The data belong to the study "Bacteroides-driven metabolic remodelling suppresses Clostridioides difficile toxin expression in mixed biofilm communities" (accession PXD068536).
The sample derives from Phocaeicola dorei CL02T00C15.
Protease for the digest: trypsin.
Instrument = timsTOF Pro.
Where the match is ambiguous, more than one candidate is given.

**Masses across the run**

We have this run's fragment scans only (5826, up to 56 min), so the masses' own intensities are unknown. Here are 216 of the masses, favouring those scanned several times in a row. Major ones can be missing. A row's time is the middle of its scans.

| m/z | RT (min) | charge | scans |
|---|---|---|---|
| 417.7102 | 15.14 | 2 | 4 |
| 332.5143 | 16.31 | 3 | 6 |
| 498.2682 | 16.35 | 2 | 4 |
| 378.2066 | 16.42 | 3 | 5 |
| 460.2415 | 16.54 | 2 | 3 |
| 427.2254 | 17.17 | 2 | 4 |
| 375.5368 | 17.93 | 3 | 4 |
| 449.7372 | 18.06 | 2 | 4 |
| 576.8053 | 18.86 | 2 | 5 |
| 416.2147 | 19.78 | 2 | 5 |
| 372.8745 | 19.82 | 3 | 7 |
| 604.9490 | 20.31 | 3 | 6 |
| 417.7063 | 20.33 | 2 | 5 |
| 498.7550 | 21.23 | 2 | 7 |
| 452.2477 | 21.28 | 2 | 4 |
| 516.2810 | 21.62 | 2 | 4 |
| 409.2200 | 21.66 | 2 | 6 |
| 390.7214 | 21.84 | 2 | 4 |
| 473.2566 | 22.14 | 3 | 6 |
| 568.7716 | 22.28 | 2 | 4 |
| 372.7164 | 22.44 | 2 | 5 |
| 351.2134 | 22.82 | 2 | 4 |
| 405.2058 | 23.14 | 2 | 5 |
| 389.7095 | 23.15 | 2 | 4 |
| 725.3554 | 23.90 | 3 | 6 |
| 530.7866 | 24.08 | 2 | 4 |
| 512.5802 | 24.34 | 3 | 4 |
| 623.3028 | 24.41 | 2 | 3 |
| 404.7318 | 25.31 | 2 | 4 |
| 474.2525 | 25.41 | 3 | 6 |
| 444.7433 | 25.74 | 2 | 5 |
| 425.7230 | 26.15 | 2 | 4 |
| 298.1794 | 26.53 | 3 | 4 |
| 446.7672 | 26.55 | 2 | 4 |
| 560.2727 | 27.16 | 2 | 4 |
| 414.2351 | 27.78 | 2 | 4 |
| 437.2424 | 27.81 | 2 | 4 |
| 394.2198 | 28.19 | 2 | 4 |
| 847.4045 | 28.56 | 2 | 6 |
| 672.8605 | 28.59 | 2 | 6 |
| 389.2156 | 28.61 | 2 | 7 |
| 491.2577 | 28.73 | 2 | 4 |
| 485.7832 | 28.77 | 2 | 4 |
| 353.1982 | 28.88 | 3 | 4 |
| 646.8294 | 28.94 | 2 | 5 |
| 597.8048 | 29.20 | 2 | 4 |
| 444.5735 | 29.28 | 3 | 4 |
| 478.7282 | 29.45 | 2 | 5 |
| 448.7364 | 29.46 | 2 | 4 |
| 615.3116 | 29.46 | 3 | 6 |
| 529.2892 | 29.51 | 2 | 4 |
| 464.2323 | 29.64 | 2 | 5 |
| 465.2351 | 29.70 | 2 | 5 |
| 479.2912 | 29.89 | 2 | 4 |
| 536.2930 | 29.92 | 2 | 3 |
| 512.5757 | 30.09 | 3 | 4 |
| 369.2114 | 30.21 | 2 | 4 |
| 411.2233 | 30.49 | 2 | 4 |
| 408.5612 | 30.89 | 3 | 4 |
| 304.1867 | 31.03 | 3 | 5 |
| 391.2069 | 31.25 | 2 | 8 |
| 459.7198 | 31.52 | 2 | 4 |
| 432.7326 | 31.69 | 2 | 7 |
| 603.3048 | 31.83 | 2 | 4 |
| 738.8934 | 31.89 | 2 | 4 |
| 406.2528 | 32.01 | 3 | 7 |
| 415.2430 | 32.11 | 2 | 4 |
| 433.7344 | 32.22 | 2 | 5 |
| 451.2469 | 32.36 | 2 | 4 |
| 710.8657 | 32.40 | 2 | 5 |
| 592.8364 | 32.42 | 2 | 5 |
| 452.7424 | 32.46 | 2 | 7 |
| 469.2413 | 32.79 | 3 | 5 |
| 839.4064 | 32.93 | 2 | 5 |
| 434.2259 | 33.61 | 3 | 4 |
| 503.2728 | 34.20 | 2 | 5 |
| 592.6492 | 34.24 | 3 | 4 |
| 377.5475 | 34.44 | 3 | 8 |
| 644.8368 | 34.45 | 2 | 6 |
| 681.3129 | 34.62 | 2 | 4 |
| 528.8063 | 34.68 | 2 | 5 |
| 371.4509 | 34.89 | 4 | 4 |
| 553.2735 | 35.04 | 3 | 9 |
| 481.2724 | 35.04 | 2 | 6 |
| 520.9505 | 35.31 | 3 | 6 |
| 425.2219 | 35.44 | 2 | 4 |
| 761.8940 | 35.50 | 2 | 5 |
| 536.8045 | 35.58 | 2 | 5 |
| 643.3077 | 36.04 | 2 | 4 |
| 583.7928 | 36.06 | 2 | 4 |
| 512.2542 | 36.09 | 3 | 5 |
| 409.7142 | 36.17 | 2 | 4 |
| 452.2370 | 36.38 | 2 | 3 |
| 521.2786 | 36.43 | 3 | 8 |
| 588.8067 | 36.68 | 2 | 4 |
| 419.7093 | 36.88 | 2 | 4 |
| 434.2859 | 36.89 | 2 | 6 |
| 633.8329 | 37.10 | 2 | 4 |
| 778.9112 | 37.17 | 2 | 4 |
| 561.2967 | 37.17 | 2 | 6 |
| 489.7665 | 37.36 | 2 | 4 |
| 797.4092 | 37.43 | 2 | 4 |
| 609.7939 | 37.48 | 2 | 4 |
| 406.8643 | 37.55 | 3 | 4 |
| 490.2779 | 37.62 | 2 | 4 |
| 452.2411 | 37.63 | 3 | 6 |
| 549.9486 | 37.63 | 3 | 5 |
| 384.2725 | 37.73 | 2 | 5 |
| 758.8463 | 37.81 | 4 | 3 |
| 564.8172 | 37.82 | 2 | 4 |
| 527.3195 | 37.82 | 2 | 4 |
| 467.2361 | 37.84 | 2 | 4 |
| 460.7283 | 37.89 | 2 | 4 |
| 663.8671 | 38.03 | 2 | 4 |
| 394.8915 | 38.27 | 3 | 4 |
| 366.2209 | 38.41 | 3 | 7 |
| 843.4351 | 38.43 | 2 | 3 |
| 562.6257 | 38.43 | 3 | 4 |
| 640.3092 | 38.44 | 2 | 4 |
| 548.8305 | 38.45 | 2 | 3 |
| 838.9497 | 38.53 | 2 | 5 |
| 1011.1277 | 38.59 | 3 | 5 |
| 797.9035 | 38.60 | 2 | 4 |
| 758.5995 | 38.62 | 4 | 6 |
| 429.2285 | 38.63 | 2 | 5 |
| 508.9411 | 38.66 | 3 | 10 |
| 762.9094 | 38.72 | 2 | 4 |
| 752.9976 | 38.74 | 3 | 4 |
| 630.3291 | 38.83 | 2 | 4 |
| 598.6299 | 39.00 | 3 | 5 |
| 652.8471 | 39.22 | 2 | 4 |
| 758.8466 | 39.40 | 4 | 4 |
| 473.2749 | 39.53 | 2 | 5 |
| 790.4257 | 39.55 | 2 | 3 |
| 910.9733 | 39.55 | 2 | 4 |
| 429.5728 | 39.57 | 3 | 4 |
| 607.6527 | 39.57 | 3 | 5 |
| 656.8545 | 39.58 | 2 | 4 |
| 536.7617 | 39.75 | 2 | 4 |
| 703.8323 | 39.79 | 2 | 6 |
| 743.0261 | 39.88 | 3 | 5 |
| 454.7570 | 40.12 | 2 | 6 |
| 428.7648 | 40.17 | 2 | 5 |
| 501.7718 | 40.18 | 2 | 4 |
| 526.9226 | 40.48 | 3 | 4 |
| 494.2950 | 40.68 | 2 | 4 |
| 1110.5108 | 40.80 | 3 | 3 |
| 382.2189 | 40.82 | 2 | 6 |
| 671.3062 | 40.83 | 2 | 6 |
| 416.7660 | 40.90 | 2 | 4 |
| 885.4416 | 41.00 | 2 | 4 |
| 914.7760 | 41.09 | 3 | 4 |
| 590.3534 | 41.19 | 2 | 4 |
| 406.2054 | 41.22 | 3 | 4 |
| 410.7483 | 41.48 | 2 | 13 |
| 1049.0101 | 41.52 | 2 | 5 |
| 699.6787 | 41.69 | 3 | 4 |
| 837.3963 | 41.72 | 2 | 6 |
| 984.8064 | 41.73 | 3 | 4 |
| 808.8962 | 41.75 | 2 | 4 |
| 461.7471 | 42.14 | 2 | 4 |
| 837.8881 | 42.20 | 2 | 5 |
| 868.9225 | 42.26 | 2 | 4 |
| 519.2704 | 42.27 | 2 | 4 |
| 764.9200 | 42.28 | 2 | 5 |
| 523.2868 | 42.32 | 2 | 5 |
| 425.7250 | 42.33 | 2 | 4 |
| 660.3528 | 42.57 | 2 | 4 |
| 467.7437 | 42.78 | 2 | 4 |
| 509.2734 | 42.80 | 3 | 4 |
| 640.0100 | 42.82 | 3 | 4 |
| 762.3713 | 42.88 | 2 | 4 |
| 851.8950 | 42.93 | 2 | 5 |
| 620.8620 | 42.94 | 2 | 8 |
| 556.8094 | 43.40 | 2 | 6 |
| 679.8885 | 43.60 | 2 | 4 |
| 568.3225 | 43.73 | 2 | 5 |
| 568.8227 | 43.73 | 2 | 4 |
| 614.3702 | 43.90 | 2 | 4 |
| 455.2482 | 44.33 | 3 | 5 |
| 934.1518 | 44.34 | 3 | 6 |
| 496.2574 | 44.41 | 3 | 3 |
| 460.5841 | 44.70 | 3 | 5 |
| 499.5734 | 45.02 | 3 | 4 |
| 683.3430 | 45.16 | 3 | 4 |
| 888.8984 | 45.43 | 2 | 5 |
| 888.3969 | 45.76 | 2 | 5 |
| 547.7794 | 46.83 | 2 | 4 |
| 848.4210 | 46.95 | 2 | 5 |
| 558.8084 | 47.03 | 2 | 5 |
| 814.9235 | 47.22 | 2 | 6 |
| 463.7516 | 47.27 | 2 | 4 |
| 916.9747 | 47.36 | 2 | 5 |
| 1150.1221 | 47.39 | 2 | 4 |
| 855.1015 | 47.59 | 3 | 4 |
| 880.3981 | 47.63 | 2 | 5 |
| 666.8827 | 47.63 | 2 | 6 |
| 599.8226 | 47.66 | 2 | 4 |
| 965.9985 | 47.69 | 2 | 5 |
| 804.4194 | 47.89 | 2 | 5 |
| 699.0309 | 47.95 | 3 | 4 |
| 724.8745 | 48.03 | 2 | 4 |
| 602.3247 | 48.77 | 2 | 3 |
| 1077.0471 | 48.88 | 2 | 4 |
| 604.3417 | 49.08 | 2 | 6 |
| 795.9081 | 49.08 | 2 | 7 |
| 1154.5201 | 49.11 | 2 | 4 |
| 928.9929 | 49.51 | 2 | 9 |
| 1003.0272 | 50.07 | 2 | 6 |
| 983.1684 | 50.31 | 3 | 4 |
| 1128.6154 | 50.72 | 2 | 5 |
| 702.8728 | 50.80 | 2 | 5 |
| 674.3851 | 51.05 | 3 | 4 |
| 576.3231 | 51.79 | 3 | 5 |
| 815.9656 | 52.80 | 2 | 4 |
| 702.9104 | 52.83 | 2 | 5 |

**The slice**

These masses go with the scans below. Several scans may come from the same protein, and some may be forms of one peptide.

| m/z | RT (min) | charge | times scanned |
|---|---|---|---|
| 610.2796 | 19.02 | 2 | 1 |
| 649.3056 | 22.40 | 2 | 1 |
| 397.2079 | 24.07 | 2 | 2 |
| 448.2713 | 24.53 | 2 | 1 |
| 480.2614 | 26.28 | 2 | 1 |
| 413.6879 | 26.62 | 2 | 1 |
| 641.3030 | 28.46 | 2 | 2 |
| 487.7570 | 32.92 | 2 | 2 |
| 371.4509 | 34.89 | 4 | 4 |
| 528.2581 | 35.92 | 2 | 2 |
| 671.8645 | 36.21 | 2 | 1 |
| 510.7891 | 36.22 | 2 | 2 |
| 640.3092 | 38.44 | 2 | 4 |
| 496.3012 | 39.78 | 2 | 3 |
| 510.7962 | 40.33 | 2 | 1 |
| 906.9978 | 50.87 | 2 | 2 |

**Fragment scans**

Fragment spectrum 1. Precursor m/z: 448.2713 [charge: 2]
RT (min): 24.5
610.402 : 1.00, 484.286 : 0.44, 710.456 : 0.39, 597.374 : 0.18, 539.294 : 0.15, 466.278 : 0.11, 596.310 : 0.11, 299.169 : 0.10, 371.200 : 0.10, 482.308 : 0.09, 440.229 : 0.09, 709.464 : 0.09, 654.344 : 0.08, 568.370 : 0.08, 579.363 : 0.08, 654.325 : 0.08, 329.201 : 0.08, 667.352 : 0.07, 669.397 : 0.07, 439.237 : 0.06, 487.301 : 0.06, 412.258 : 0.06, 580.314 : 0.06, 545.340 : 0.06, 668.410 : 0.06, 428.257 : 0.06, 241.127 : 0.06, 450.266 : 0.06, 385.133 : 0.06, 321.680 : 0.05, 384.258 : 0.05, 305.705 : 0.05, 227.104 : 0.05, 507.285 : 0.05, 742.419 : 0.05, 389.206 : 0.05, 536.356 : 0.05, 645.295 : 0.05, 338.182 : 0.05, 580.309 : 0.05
Likeliest peptide: GQLILSHK
Assignment confidence: 0.98
From: Small ribosomal subunit protein bS1 (CE91St7_28950, A0A076IRF5)
What each peak is: 371.200 [y3+ +SHK]; 484.286 [y4+ +L]; 597.374 [y5+ +I]; 710.456 [y6+ +L]; 299.169 [b3+ +GQL]; 412.258 [b4+ +I]; 466.278 [y4-H2O+]; 579.363 [y5-H2O+]; 384.258 [a4+]; 338.182 [internal-LSH]

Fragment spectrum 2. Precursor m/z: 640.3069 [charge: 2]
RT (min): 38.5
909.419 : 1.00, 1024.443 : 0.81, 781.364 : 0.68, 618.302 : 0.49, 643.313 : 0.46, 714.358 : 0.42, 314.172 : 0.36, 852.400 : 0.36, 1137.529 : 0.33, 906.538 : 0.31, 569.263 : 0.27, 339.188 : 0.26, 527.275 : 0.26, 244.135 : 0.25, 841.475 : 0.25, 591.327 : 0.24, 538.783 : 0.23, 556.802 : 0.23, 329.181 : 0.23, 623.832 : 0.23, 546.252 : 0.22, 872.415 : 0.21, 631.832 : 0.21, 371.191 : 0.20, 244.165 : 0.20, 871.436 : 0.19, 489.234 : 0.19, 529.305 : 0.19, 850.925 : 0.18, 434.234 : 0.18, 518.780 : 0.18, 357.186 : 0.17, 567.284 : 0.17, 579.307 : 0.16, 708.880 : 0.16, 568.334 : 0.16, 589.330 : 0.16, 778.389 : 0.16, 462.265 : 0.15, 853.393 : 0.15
Likeliest peptide: AALDGAYEQWR
Assignment confidence: 0.99
From: RagB/SusD family nutrient uptake outer membrane protein (E1J06_02625, A0AAX2R0N8)
What each peak is: 618.302 [y4+]; 781.364 [y5+ +Y]; 852.400 [y6+ +A]; 909.419 [y7+ +G]; 1024.443 [y8+ +D]; 1137.529 [y9+ +L]; 569.263 [y9++]; 371.191 [b4+]

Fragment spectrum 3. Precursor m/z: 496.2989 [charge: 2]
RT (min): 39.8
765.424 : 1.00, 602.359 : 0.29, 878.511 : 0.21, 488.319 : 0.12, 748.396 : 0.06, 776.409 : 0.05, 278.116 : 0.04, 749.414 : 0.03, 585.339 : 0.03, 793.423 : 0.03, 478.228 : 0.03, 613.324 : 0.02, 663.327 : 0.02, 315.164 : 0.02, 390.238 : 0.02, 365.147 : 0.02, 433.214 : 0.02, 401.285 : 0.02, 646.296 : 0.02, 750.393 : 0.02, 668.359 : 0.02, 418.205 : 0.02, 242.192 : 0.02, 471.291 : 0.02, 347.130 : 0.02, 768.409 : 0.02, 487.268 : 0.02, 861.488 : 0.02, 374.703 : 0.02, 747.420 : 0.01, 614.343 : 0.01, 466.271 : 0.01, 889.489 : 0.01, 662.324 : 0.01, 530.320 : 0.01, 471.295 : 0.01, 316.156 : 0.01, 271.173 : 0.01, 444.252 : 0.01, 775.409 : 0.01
Likeliest peptide: IIYNSLIR
Assignment confidence: 0.99
From: Peptidase S41 (DWW04_19670, A0A076IJ99)
What each peak is: 401.285 [y3+ +LIR]; 488.319 [y4+ +S]; 602.359 [y5+ +N]; 765.424 [y6+ +Y]; 878.511 [y7+ +I]; 390.238 [b3+ +IIY]; 271.173 [y2-NH3+]; 471.291 [y4-NH3+]; 585.339 [y5-NH3+]; 747.420 [y6-H2O+]; 748.396 [y6-NH3+]; 374.703 [y6-NH3++]; 861.488 [y7-NH3+]; 315.164 [internal-NSL]; 365.147 [internal-YNS]; 478.228 [internal-IYNS]

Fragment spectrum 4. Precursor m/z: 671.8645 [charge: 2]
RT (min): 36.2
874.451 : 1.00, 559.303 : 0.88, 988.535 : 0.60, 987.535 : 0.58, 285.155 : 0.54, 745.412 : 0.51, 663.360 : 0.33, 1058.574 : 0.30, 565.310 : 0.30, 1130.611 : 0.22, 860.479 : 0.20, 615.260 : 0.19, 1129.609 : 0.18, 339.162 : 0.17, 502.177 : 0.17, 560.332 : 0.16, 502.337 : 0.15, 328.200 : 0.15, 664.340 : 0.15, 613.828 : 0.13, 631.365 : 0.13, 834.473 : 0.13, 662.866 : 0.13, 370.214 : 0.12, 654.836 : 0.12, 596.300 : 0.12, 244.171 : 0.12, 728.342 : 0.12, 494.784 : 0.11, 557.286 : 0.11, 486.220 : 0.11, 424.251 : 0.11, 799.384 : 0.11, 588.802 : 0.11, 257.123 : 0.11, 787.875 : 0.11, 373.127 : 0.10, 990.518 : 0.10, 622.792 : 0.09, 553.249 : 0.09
Likeliest peptide: VNAALENEEIIK
Assignment confidence: 0.99
From: Small ribosomal subunit protein bS1 (CE91St7_28950, A0A076IRF5)
What each peak is: 631.365 [y5+]; 745.412 [y6+ +N]; 874.451 [y7+ +E]; 987.535 [y8+ +L]; 1058.574 [y9+ +A]; 1129.609 [y10+ +A]; 565.310 [y10++]; 285.155 [b3+ +VNA]; 339.162 [b4-NH3+]; 257.123 [internal-NAA]; 486.220 [internal-LENE]; 502.177 [internal-ENEE]; 988.535 [y8+ 13C]; 1130.611 [y10+ 13C]

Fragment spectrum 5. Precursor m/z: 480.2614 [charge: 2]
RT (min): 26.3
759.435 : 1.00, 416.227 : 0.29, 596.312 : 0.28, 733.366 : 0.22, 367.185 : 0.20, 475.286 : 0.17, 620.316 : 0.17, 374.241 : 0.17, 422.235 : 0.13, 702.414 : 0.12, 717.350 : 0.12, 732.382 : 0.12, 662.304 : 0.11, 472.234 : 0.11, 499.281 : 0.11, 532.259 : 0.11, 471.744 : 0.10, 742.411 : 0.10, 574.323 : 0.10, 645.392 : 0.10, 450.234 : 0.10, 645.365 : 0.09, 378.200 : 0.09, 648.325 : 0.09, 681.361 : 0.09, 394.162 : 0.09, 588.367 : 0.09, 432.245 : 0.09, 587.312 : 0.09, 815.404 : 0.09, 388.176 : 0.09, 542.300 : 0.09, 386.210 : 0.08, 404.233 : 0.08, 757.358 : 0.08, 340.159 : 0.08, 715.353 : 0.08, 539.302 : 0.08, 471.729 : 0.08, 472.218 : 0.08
Likeliest peptide: AEGGGLTLNK
Assignment confidence: 0.99
From: RagB/SusD family nutrient uptake outer membrane protein (E1J06_02625, A0AAX2R0N8)
What each peak is: 374.241 [y3+ +LNK]; 475.286 [y4+ +T]; 588.367 [y5+ +L]; 645.392 [y6+ +G]; 702.414 [y7+ +G]; 759.435 [y8+ +G]; 742.411 [y8-NH3+]; 681.361 [b8-H2O+]; 471.744 [precursor-NH3++]

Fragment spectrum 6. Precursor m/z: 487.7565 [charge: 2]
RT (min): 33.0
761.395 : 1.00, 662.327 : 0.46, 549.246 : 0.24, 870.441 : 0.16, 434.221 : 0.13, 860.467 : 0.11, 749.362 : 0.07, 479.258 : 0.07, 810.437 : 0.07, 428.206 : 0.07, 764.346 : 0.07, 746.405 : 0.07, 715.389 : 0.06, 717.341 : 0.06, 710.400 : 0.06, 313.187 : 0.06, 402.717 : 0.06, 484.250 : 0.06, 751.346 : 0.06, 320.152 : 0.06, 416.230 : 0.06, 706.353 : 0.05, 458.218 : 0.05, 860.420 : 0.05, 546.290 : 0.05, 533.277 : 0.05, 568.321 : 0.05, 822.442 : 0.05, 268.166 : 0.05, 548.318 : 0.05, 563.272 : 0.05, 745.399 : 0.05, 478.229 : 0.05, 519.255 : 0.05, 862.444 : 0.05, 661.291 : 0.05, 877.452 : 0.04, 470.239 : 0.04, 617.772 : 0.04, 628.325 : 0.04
Likeliest peptide: NVVLDQMR
Assignment confidence: 0.99
From: Penicillin-binding protein (DWW04_11500, A0A412Z8Y5)
What each peak is: 434.221 [y3+ +QMR]; 549.246 [y4+ +D]; 662.327 [y5+ +L]; 761.395 [y6+ +V]; 860.467 [y7+ +V]; 313.187 [b3+ +NVV]

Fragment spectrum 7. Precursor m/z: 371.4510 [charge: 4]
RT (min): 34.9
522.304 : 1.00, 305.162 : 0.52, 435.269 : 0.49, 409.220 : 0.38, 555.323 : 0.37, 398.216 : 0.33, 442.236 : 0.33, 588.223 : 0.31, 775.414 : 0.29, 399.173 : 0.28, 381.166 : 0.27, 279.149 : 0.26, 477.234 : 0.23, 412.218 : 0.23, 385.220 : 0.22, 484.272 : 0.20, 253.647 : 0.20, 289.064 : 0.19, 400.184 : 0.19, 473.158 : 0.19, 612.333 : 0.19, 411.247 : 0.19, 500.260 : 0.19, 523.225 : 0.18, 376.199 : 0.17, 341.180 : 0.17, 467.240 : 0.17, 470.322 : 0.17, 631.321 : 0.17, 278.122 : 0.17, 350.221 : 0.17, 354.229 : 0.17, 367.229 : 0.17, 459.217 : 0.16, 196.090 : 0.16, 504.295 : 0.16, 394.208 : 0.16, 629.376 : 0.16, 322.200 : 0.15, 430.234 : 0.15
Likeliest peptide: none found

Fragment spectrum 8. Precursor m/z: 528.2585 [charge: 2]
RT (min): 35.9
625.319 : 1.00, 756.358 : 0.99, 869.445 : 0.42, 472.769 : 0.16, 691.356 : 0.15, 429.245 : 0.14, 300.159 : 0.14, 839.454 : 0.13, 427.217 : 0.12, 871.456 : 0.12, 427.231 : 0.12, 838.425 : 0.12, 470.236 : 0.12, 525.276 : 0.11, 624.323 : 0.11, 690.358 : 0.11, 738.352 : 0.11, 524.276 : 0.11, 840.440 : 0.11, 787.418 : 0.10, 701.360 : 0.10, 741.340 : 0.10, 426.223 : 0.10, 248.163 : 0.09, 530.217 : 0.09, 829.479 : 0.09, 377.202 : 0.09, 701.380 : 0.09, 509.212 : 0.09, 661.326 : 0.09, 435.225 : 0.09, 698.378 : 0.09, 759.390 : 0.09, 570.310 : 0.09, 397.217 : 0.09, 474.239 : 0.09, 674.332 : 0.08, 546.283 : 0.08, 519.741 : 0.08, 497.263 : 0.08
Likeliest peptide: GEIMTFETK
Assignment confidence: 0.99
From: RagB/SusD family nutrient uptake outer membrane protein (E1J06_02625, A0AAX2R0N8)
What each peak is: 248.163 [y2+ +TK]; 377.202 [y3+ +E]; 524.276 [y4+ +F]; 625.319 [y5+ +T]; 756.358 [y6+ +M]; 869.445 [y7+ +I]; 435.225 [y7++]; 300.159 [b3+ +GEI]; 738.352 [y6-H2O+]; 426.223 [y7-H2O++]; 519.741 [precursor-NH3++]

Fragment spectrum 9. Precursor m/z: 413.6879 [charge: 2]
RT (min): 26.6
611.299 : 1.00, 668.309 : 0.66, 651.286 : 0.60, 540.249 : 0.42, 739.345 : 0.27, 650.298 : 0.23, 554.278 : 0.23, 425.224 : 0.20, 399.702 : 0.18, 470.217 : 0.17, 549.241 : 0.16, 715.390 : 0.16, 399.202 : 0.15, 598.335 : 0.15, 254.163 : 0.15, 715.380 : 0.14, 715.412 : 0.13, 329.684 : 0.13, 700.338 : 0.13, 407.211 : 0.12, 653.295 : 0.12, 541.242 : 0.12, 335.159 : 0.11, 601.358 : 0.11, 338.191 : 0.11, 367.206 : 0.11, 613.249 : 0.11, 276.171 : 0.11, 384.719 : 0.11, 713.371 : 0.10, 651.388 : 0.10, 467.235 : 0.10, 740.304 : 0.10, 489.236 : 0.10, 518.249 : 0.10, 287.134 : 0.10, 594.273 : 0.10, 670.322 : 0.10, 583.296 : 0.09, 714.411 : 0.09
Likeliest peptide: SAQDFMK
Assignment confidence: 0.90
From: Small ribosomal subunit protein bS1 (CE91St7_28950, A0A076IRF5)
What each peak is: 425.224 [y3+ +FMK]; 540.249 [y4+ +D]; 668.309 [y5+ +Q]; 739.345 [y6+ +A]; 287.134 [b3+ +SAQ]; 407.211 [y3-H2O+]; 650.298 [y5-H2O+]; 651.286 [y5-NH3+]

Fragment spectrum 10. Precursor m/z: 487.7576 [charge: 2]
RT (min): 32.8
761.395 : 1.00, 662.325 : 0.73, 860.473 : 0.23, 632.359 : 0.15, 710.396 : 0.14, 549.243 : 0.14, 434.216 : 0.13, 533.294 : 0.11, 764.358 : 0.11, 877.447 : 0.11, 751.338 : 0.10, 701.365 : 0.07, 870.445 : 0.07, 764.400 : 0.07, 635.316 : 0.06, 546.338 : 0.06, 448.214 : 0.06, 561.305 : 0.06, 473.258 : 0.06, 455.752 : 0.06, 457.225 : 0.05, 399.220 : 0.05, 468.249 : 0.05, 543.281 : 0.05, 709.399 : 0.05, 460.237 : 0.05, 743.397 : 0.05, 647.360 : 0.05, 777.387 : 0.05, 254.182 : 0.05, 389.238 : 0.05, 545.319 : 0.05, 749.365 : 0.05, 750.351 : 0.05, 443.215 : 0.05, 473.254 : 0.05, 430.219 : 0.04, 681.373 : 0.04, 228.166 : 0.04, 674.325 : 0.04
Same precursor as scan 6 and at about the same time. Shared peaks include that scan's y3+, y4+, y5+ and y6+.
Likeliest peptide: NVVLDQMR
Assignment confidence: 0.99
From: Penicillin-binding protein (DWW04_11500, A0A412Z8Y5)
What each peak is: 434.216 [y3+ +QMR]; 549.243 [y4+ +D]; 662.325 [y5+ +L]; 761.395 [y6+ +V]

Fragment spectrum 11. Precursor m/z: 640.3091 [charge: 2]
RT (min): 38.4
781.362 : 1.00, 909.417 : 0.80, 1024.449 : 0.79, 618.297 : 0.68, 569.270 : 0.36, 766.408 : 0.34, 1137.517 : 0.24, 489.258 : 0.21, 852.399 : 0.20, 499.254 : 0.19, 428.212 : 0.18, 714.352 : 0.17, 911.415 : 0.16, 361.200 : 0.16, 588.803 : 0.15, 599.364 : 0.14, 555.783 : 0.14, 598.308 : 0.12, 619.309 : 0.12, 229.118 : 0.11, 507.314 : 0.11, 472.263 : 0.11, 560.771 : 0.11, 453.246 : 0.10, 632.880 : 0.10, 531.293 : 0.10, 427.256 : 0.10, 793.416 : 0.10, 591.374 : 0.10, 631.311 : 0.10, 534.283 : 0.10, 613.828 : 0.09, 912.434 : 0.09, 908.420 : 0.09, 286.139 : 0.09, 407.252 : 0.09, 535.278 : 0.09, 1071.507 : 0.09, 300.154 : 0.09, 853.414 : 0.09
The same precursor as scan 2 and at about the same time. Shared peaks include that scan's y4+, y5+, y6+, y7+, y8+, y9+ and y9++.
Likeliest peptide: AALDGAYEQWR
Assignment confidence: 0.99
From: RagB/SusD family nutrient uptake outer membrane protein (E1J06_02625, A0AAX2R0N8)
What each peak is: 361.200 [y2+ +WR]; 489.258 [y3+ +Q]; 618.297 [y4+ +E]; 781.362 [y5+ +Y]; 852.399 [y6+ +A]; 909.417 [y7+ +G]; 1024.449 [y8+ +D]; 1137.517 [y9+ +L]; 569.270 [y9++]; 428.212 [b5+]; 499.254 [b6+ +A]; 631.311 [precursor-H2O++]; 229.118 [internal-LD]; 286.139 [internal-LDG]; 300.154 [internal-ALD]

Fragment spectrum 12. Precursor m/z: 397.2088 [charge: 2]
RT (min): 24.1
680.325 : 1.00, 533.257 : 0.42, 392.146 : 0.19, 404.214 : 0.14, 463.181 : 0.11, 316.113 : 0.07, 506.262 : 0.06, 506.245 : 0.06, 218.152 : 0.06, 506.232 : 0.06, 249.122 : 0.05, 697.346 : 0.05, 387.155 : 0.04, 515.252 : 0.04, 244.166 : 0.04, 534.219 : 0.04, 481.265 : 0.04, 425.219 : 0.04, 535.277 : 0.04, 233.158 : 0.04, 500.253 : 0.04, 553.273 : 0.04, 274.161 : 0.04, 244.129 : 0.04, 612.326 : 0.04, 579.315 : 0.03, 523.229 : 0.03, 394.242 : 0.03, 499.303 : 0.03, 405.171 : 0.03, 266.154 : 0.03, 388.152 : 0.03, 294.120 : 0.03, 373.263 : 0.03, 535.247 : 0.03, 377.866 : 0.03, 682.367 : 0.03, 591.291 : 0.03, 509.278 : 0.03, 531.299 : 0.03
Likeliest peptide: IFEDAAK
Assignment confidence: 0.98
From: Small ribosomal subunit protein bS1 (CE91St7_28950, A0A076IRF5)
What each peak is: 218.152 [y2+ +AK]; 404.214 [y4+ +DA]; 533.257 [y5+ +E]; 680.325 [y6+ +F]; 515.252 [y5-H2O+]; 316.113 [internal-EDA]; 392.146 [internal-FED]; 463.181 [internal-FEDA]

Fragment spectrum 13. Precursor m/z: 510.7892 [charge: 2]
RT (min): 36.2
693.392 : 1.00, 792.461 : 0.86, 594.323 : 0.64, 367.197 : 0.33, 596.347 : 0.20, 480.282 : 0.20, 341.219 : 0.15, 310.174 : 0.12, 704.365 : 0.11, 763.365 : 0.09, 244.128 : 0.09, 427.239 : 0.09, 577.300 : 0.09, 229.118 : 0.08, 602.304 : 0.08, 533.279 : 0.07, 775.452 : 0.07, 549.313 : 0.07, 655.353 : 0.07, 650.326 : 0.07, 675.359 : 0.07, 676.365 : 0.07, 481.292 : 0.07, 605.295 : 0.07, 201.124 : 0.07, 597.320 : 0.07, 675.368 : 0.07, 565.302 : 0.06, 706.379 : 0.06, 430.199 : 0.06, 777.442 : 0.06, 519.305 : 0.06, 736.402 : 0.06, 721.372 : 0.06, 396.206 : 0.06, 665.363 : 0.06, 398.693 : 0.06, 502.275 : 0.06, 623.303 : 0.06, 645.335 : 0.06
Likeliest peptide: EVVVNIGYK
Assignment confidence: 0.99
From: Small ribosomal subunit protein bS1 (CE91St7_28950, A0A076IRF5)
What each peak is: 310.174 [y2+ +YK]; 367.197 [y3+ +G]; 480.282 [y4+ +I]; 594.323 [y5+ +N]; 693.392 [y6+ +V]; 792.461 [y7+ +V]; 229.118 [b2+ +EV]; 577.300 [y5-NH3+]; 676.365 [y6-NH3+]; 201.124 [a2+]; 502.275 [precursor-NH3++]

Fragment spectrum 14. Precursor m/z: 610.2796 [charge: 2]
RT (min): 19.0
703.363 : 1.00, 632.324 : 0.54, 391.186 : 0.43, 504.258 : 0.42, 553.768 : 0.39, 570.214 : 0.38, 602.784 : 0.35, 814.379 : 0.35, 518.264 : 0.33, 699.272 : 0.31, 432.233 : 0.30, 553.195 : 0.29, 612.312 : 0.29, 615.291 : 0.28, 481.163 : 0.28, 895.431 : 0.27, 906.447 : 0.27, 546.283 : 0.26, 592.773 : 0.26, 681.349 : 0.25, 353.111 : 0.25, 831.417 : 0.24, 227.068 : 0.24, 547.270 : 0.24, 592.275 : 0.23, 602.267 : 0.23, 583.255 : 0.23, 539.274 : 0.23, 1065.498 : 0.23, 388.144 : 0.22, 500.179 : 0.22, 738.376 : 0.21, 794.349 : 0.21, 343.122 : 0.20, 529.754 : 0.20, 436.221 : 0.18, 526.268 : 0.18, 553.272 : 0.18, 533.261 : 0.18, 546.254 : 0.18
Likeliest peptide: EDGSQAQLDEK
Assignment confidence: 0.99
From: Small ribosomal subunit protein bS1 (CE91St7_28950, A0A076IRF5)
What each peak is: 391.186 [y3+ +DEK]; 504.258 [y4+ +L]; 632.324 [y5+ +Q]; 703.363 [y6+ +A]; 831.417 [y7+ +Q]; 615.291 [y5-NH3+]; 814.379 [y7-NH3+]; 227.068 [b2-H2O+]; 570.214 [b6-H2O+]; 699.272 [b7-NH3+]; 388.144 [internal-DGSQ]

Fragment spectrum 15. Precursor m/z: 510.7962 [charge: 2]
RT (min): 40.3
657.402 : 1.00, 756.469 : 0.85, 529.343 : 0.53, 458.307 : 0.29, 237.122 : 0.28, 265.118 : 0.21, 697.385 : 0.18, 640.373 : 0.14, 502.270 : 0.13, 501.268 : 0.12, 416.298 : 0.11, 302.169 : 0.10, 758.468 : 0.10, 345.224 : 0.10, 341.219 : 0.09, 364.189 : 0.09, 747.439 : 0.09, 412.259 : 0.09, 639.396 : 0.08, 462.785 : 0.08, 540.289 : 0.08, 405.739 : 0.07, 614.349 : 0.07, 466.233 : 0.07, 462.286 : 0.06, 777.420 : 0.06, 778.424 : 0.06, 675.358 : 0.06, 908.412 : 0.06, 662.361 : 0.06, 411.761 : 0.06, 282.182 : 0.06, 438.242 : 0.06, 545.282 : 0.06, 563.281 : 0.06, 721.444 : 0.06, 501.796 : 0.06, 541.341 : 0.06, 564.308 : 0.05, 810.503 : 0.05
Likeliest peptide: TYVQALIGR
Assignment confidence: 0.99
From: RagB/SusD family nutrient uptake outer membrane protein (E1J06_02625, A0AAX2R0N8)
What each peak is: 345.224 [y3+ +IGR]; 458.307 [y4+ +L]; 529.343 [y5+ +A]; 657.402 [y6+ +Q]; 756.469 [y7+ +V]; 265.118 [b2+ +TY]; 364.189 [b3+ +V]; 563.281 [b5+ +QA]; 640.373 [y6-NH3+]; 237.122 [a2+]

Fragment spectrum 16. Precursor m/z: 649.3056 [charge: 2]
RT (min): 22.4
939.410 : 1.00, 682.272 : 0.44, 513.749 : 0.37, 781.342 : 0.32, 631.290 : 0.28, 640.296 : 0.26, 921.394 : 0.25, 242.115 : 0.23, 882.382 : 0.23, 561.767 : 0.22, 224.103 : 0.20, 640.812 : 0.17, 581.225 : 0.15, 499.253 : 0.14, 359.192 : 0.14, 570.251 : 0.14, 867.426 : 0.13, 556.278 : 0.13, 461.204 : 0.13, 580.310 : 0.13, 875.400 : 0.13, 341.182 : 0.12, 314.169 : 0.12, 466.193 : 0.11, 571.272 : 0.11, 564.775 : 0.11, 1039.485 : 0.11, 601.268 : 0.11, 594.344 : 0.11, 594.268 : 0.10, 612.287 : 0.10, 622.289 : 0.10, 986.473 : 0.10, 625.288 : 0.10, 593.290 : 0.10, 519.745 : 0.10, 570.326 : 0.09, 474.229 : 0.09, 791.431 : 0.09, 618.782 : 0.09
Likeliest peptide: GTTVGTVTDM(ox)DGK
Assignment confidence: 0.99
From: TonB-dependent receptor (RVH45_12800, A0AAE4S272)
What each peak is: 466.193 [y4+]; 581.225 [y5+ +D]; 682.272 [y6+ +T]; 781.342 [y7+ +V]; 882.382 [y8+ +T]; 939.410 [y9+ +G]; 519.745 [y10++ +V]; 359.192 [b4+]; 921.394 [y9-H2O+]; 461.204 [y9-H2O++]; 242.115 [b3-H2O+]; 341.182 [b4-H2O+]; 499.253 [b6-H2O+]; 640.296 [precursor-H2O++]

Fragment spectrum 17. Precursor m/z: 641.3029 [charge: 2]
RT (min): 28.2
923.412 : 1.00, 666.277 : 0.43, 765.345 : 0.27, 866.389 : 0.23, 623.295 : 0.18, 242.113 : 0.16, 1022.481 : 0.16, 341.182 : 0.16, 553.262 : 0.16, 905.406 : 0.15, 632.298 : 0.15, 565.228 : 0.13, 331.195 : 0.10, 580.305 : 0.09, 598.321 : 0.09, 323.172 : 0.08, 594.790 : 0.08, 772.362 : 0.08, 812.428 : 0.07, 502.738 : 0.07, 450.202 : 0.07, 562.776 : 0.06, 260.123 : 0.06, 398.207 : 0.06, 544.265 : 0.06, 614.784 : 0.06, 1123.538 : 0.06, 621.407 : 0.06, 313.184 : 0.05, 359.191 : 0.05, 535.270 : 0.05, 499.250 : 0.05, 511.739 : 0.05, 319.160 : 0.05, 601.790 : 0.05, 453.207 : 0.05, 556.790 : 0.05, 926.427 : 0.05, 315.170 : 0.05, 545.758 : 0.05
Relative to scan 16, this peptide measures about 16.01 Da lighter. The peaks in common include that scan's b4+. Shifted by that mass: that scan's y5+ to 565.228, y6+ to 666.277, y7+ to 765.345, y8+ to 866.389, y9+ to 923.412.
Likeliest peptide: GTTVGTVTDMDGK
Assignment confidence: 0.99
From: TonB-dependent receptor (RVH45_12800, A0AAE4S272)
What each peak is: 319.160 [y3+ +DGK]; 450.202 [y4+ +M]; 565.228 [y5+ +D]; 666.277 [y6+ +T]; 765.345 [y7+ +V]; 866.389 [y8+ +T]; 923.412 [y9+ +G]; 1022.481 [y10+ +V]; 511.739 [y10++]; 1123.538 [y11+ +T]; 260.123 [b3+ +GTT]; 359.191 [b4+ +V]; 905.406 [y9-H2O+]; 453.207 [y9-H2O++]; 502.738 [y10-H2O++]; 553.262 [y11-H2O++]; 242.113 [b3-H2O+]; 341.182 [b4-H2O+]; 398.207 [b5-H2O+]; 499.250 [b6-H2O+]; 598.321 [b7-H2O+]; 331.195 [a4+]; 632.298 [precursor-H2O++]

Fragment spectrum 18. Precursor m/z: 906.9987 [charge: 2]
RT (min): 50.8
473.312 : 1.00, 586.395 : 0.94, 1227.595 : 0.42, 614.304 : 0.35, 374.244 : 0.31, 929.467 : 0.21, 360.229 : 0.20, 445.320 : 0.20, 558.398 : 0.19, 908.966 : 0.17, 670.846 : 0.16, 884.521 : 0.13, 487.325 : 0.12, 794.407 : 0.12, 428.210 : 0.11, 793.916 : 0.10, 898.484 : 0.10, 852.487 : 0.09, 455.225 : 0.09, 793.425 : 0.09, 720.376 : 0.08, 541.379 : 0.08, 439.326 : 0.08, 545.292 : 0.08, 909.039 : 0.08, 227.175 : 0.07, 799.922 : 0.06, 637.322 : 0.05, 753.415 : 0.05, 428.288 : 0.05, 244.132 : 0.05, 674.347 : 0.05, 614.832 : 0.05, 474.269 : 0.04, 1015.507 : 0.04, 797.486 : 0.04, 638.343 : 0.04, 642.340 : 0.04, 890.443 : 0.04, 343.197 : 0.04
Likeliest peptide: ILFVLPNSPASEAGLER
Assignment confidence: 0.99
From: Peptidase S41 (DWW04_19670, A0A076IJ99)
What each peak is: 474.269 [y4+]; 674.347 [y6+ +EA]; 929.467 [y9+ +PAS]; 1227.595 [y12+ +PNS]; 614.304 [y12++]; 670.846 [y13++ +L]; 720.376 [y14++ +V]; 793.916 [y15++ +F]; 227.175 [b2+ +IL]; 374.244 [b3+ +F]; 473.312 [b4+ +V]; 586.395 [b5+ +L]; 797.486 [b7+ +PN]; 884.521 [b8+ +S]; 445.320 [a4+]; 558.398 [a5+]; 898.484 [precursor-NH3++]; 360.229 [internal-LFV]

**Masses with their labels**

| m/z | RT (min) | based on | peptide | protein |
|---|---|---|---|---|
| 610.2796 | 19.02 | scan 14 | EDGSQAQLDEK | Small ribosomal subunit protein bS1 (A0A076IRF5) |
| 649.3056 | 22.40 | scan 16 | GTTVGTVTDM(ox)DGK | TonB-dependent receptor (A0AAE4S272) |
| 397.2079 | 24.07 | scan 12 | IFEDAAK | Small ribosomal subunit protein bS1 (A0A076IRF5) |
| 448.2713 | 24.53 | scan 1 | GQLILSHK | Small ribosomal subunit protein bS1 (A0A076IRF5) |
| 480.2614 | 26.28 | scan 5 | AEGGGLTLNK | RagB/SusD family nutrient uptake outer membrane protein (A0AAX2R0N8) |
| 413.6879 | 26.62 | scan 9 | SAQDFMK | Small ribosomal subunit protein bS1 (A0A076IRF5) |
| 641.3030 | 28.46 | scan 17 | GTTVGTVTDMDGK | TonB-dependent receptor (A0AAE4S272) |
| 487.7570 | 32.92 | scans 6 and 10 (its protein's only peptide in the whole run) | NVVLDQMR | Penicillin-binding protein (A0A412Z8Y5) (rests on one peptide) |
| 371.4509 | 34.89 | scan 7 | not assigned | - |
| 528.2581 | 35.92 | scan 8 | GEIMTFETK | RagB/SusD family nutrient uptake outer membrane protein (A0AAX2R0N8) |
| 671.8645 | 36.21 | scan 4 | VNAALENEEIIK | Small ribosomal subunit protein bS1 (A0A076IRF5) |
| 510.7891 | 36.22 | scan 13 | EVVVNIGYK | Small ribosomal subunit protein bS1 (A0A076IRF5) |
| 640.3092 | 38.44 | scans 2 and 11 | AALDGAYEQWR | RagB/SusD family nutrient uptake outer membrane protein (A0AAX2R0N8) |
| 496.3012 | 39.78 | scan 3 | IIYNSLIR | Peptidase S41 (A0A076IJ99) |
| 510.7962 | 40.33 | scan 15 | TYVQALIGR | RagB/SusD family nutrient uptake outer membrane protein (A0AAX2R0N8) |
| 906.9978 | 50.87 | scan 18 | ILFVLPNSPASEAGLER | Peptidase S41 (A0A076IJ99) |

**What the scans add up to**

- Scans 1, 4, 9, 12, 13 and 14: 6 peptides of Small ribosomal subunit protein bS1 (CE91St7_28950, A0A076IRF5). These scans cover residues 60-68, 102-109, 120-131, 339-345, 508-518 and 540-546 of its 598 residues.
- Scans 2, 5, 8, 11 and 15: 4 peptides of RagB/SusD family nutrient uptake outer membrane protein (E1J06_02625, A0AAX2R0N8). These scans cover residues 51-61, 238-246, 268-276 and 435-444 of its 717 residues.
- Scans 3 and 18: 2 peptides of Peptidase S41 (DWW04_19670, A0A076IJ99). These scans cover residues 127-143 and 449-456 of its 465 residues.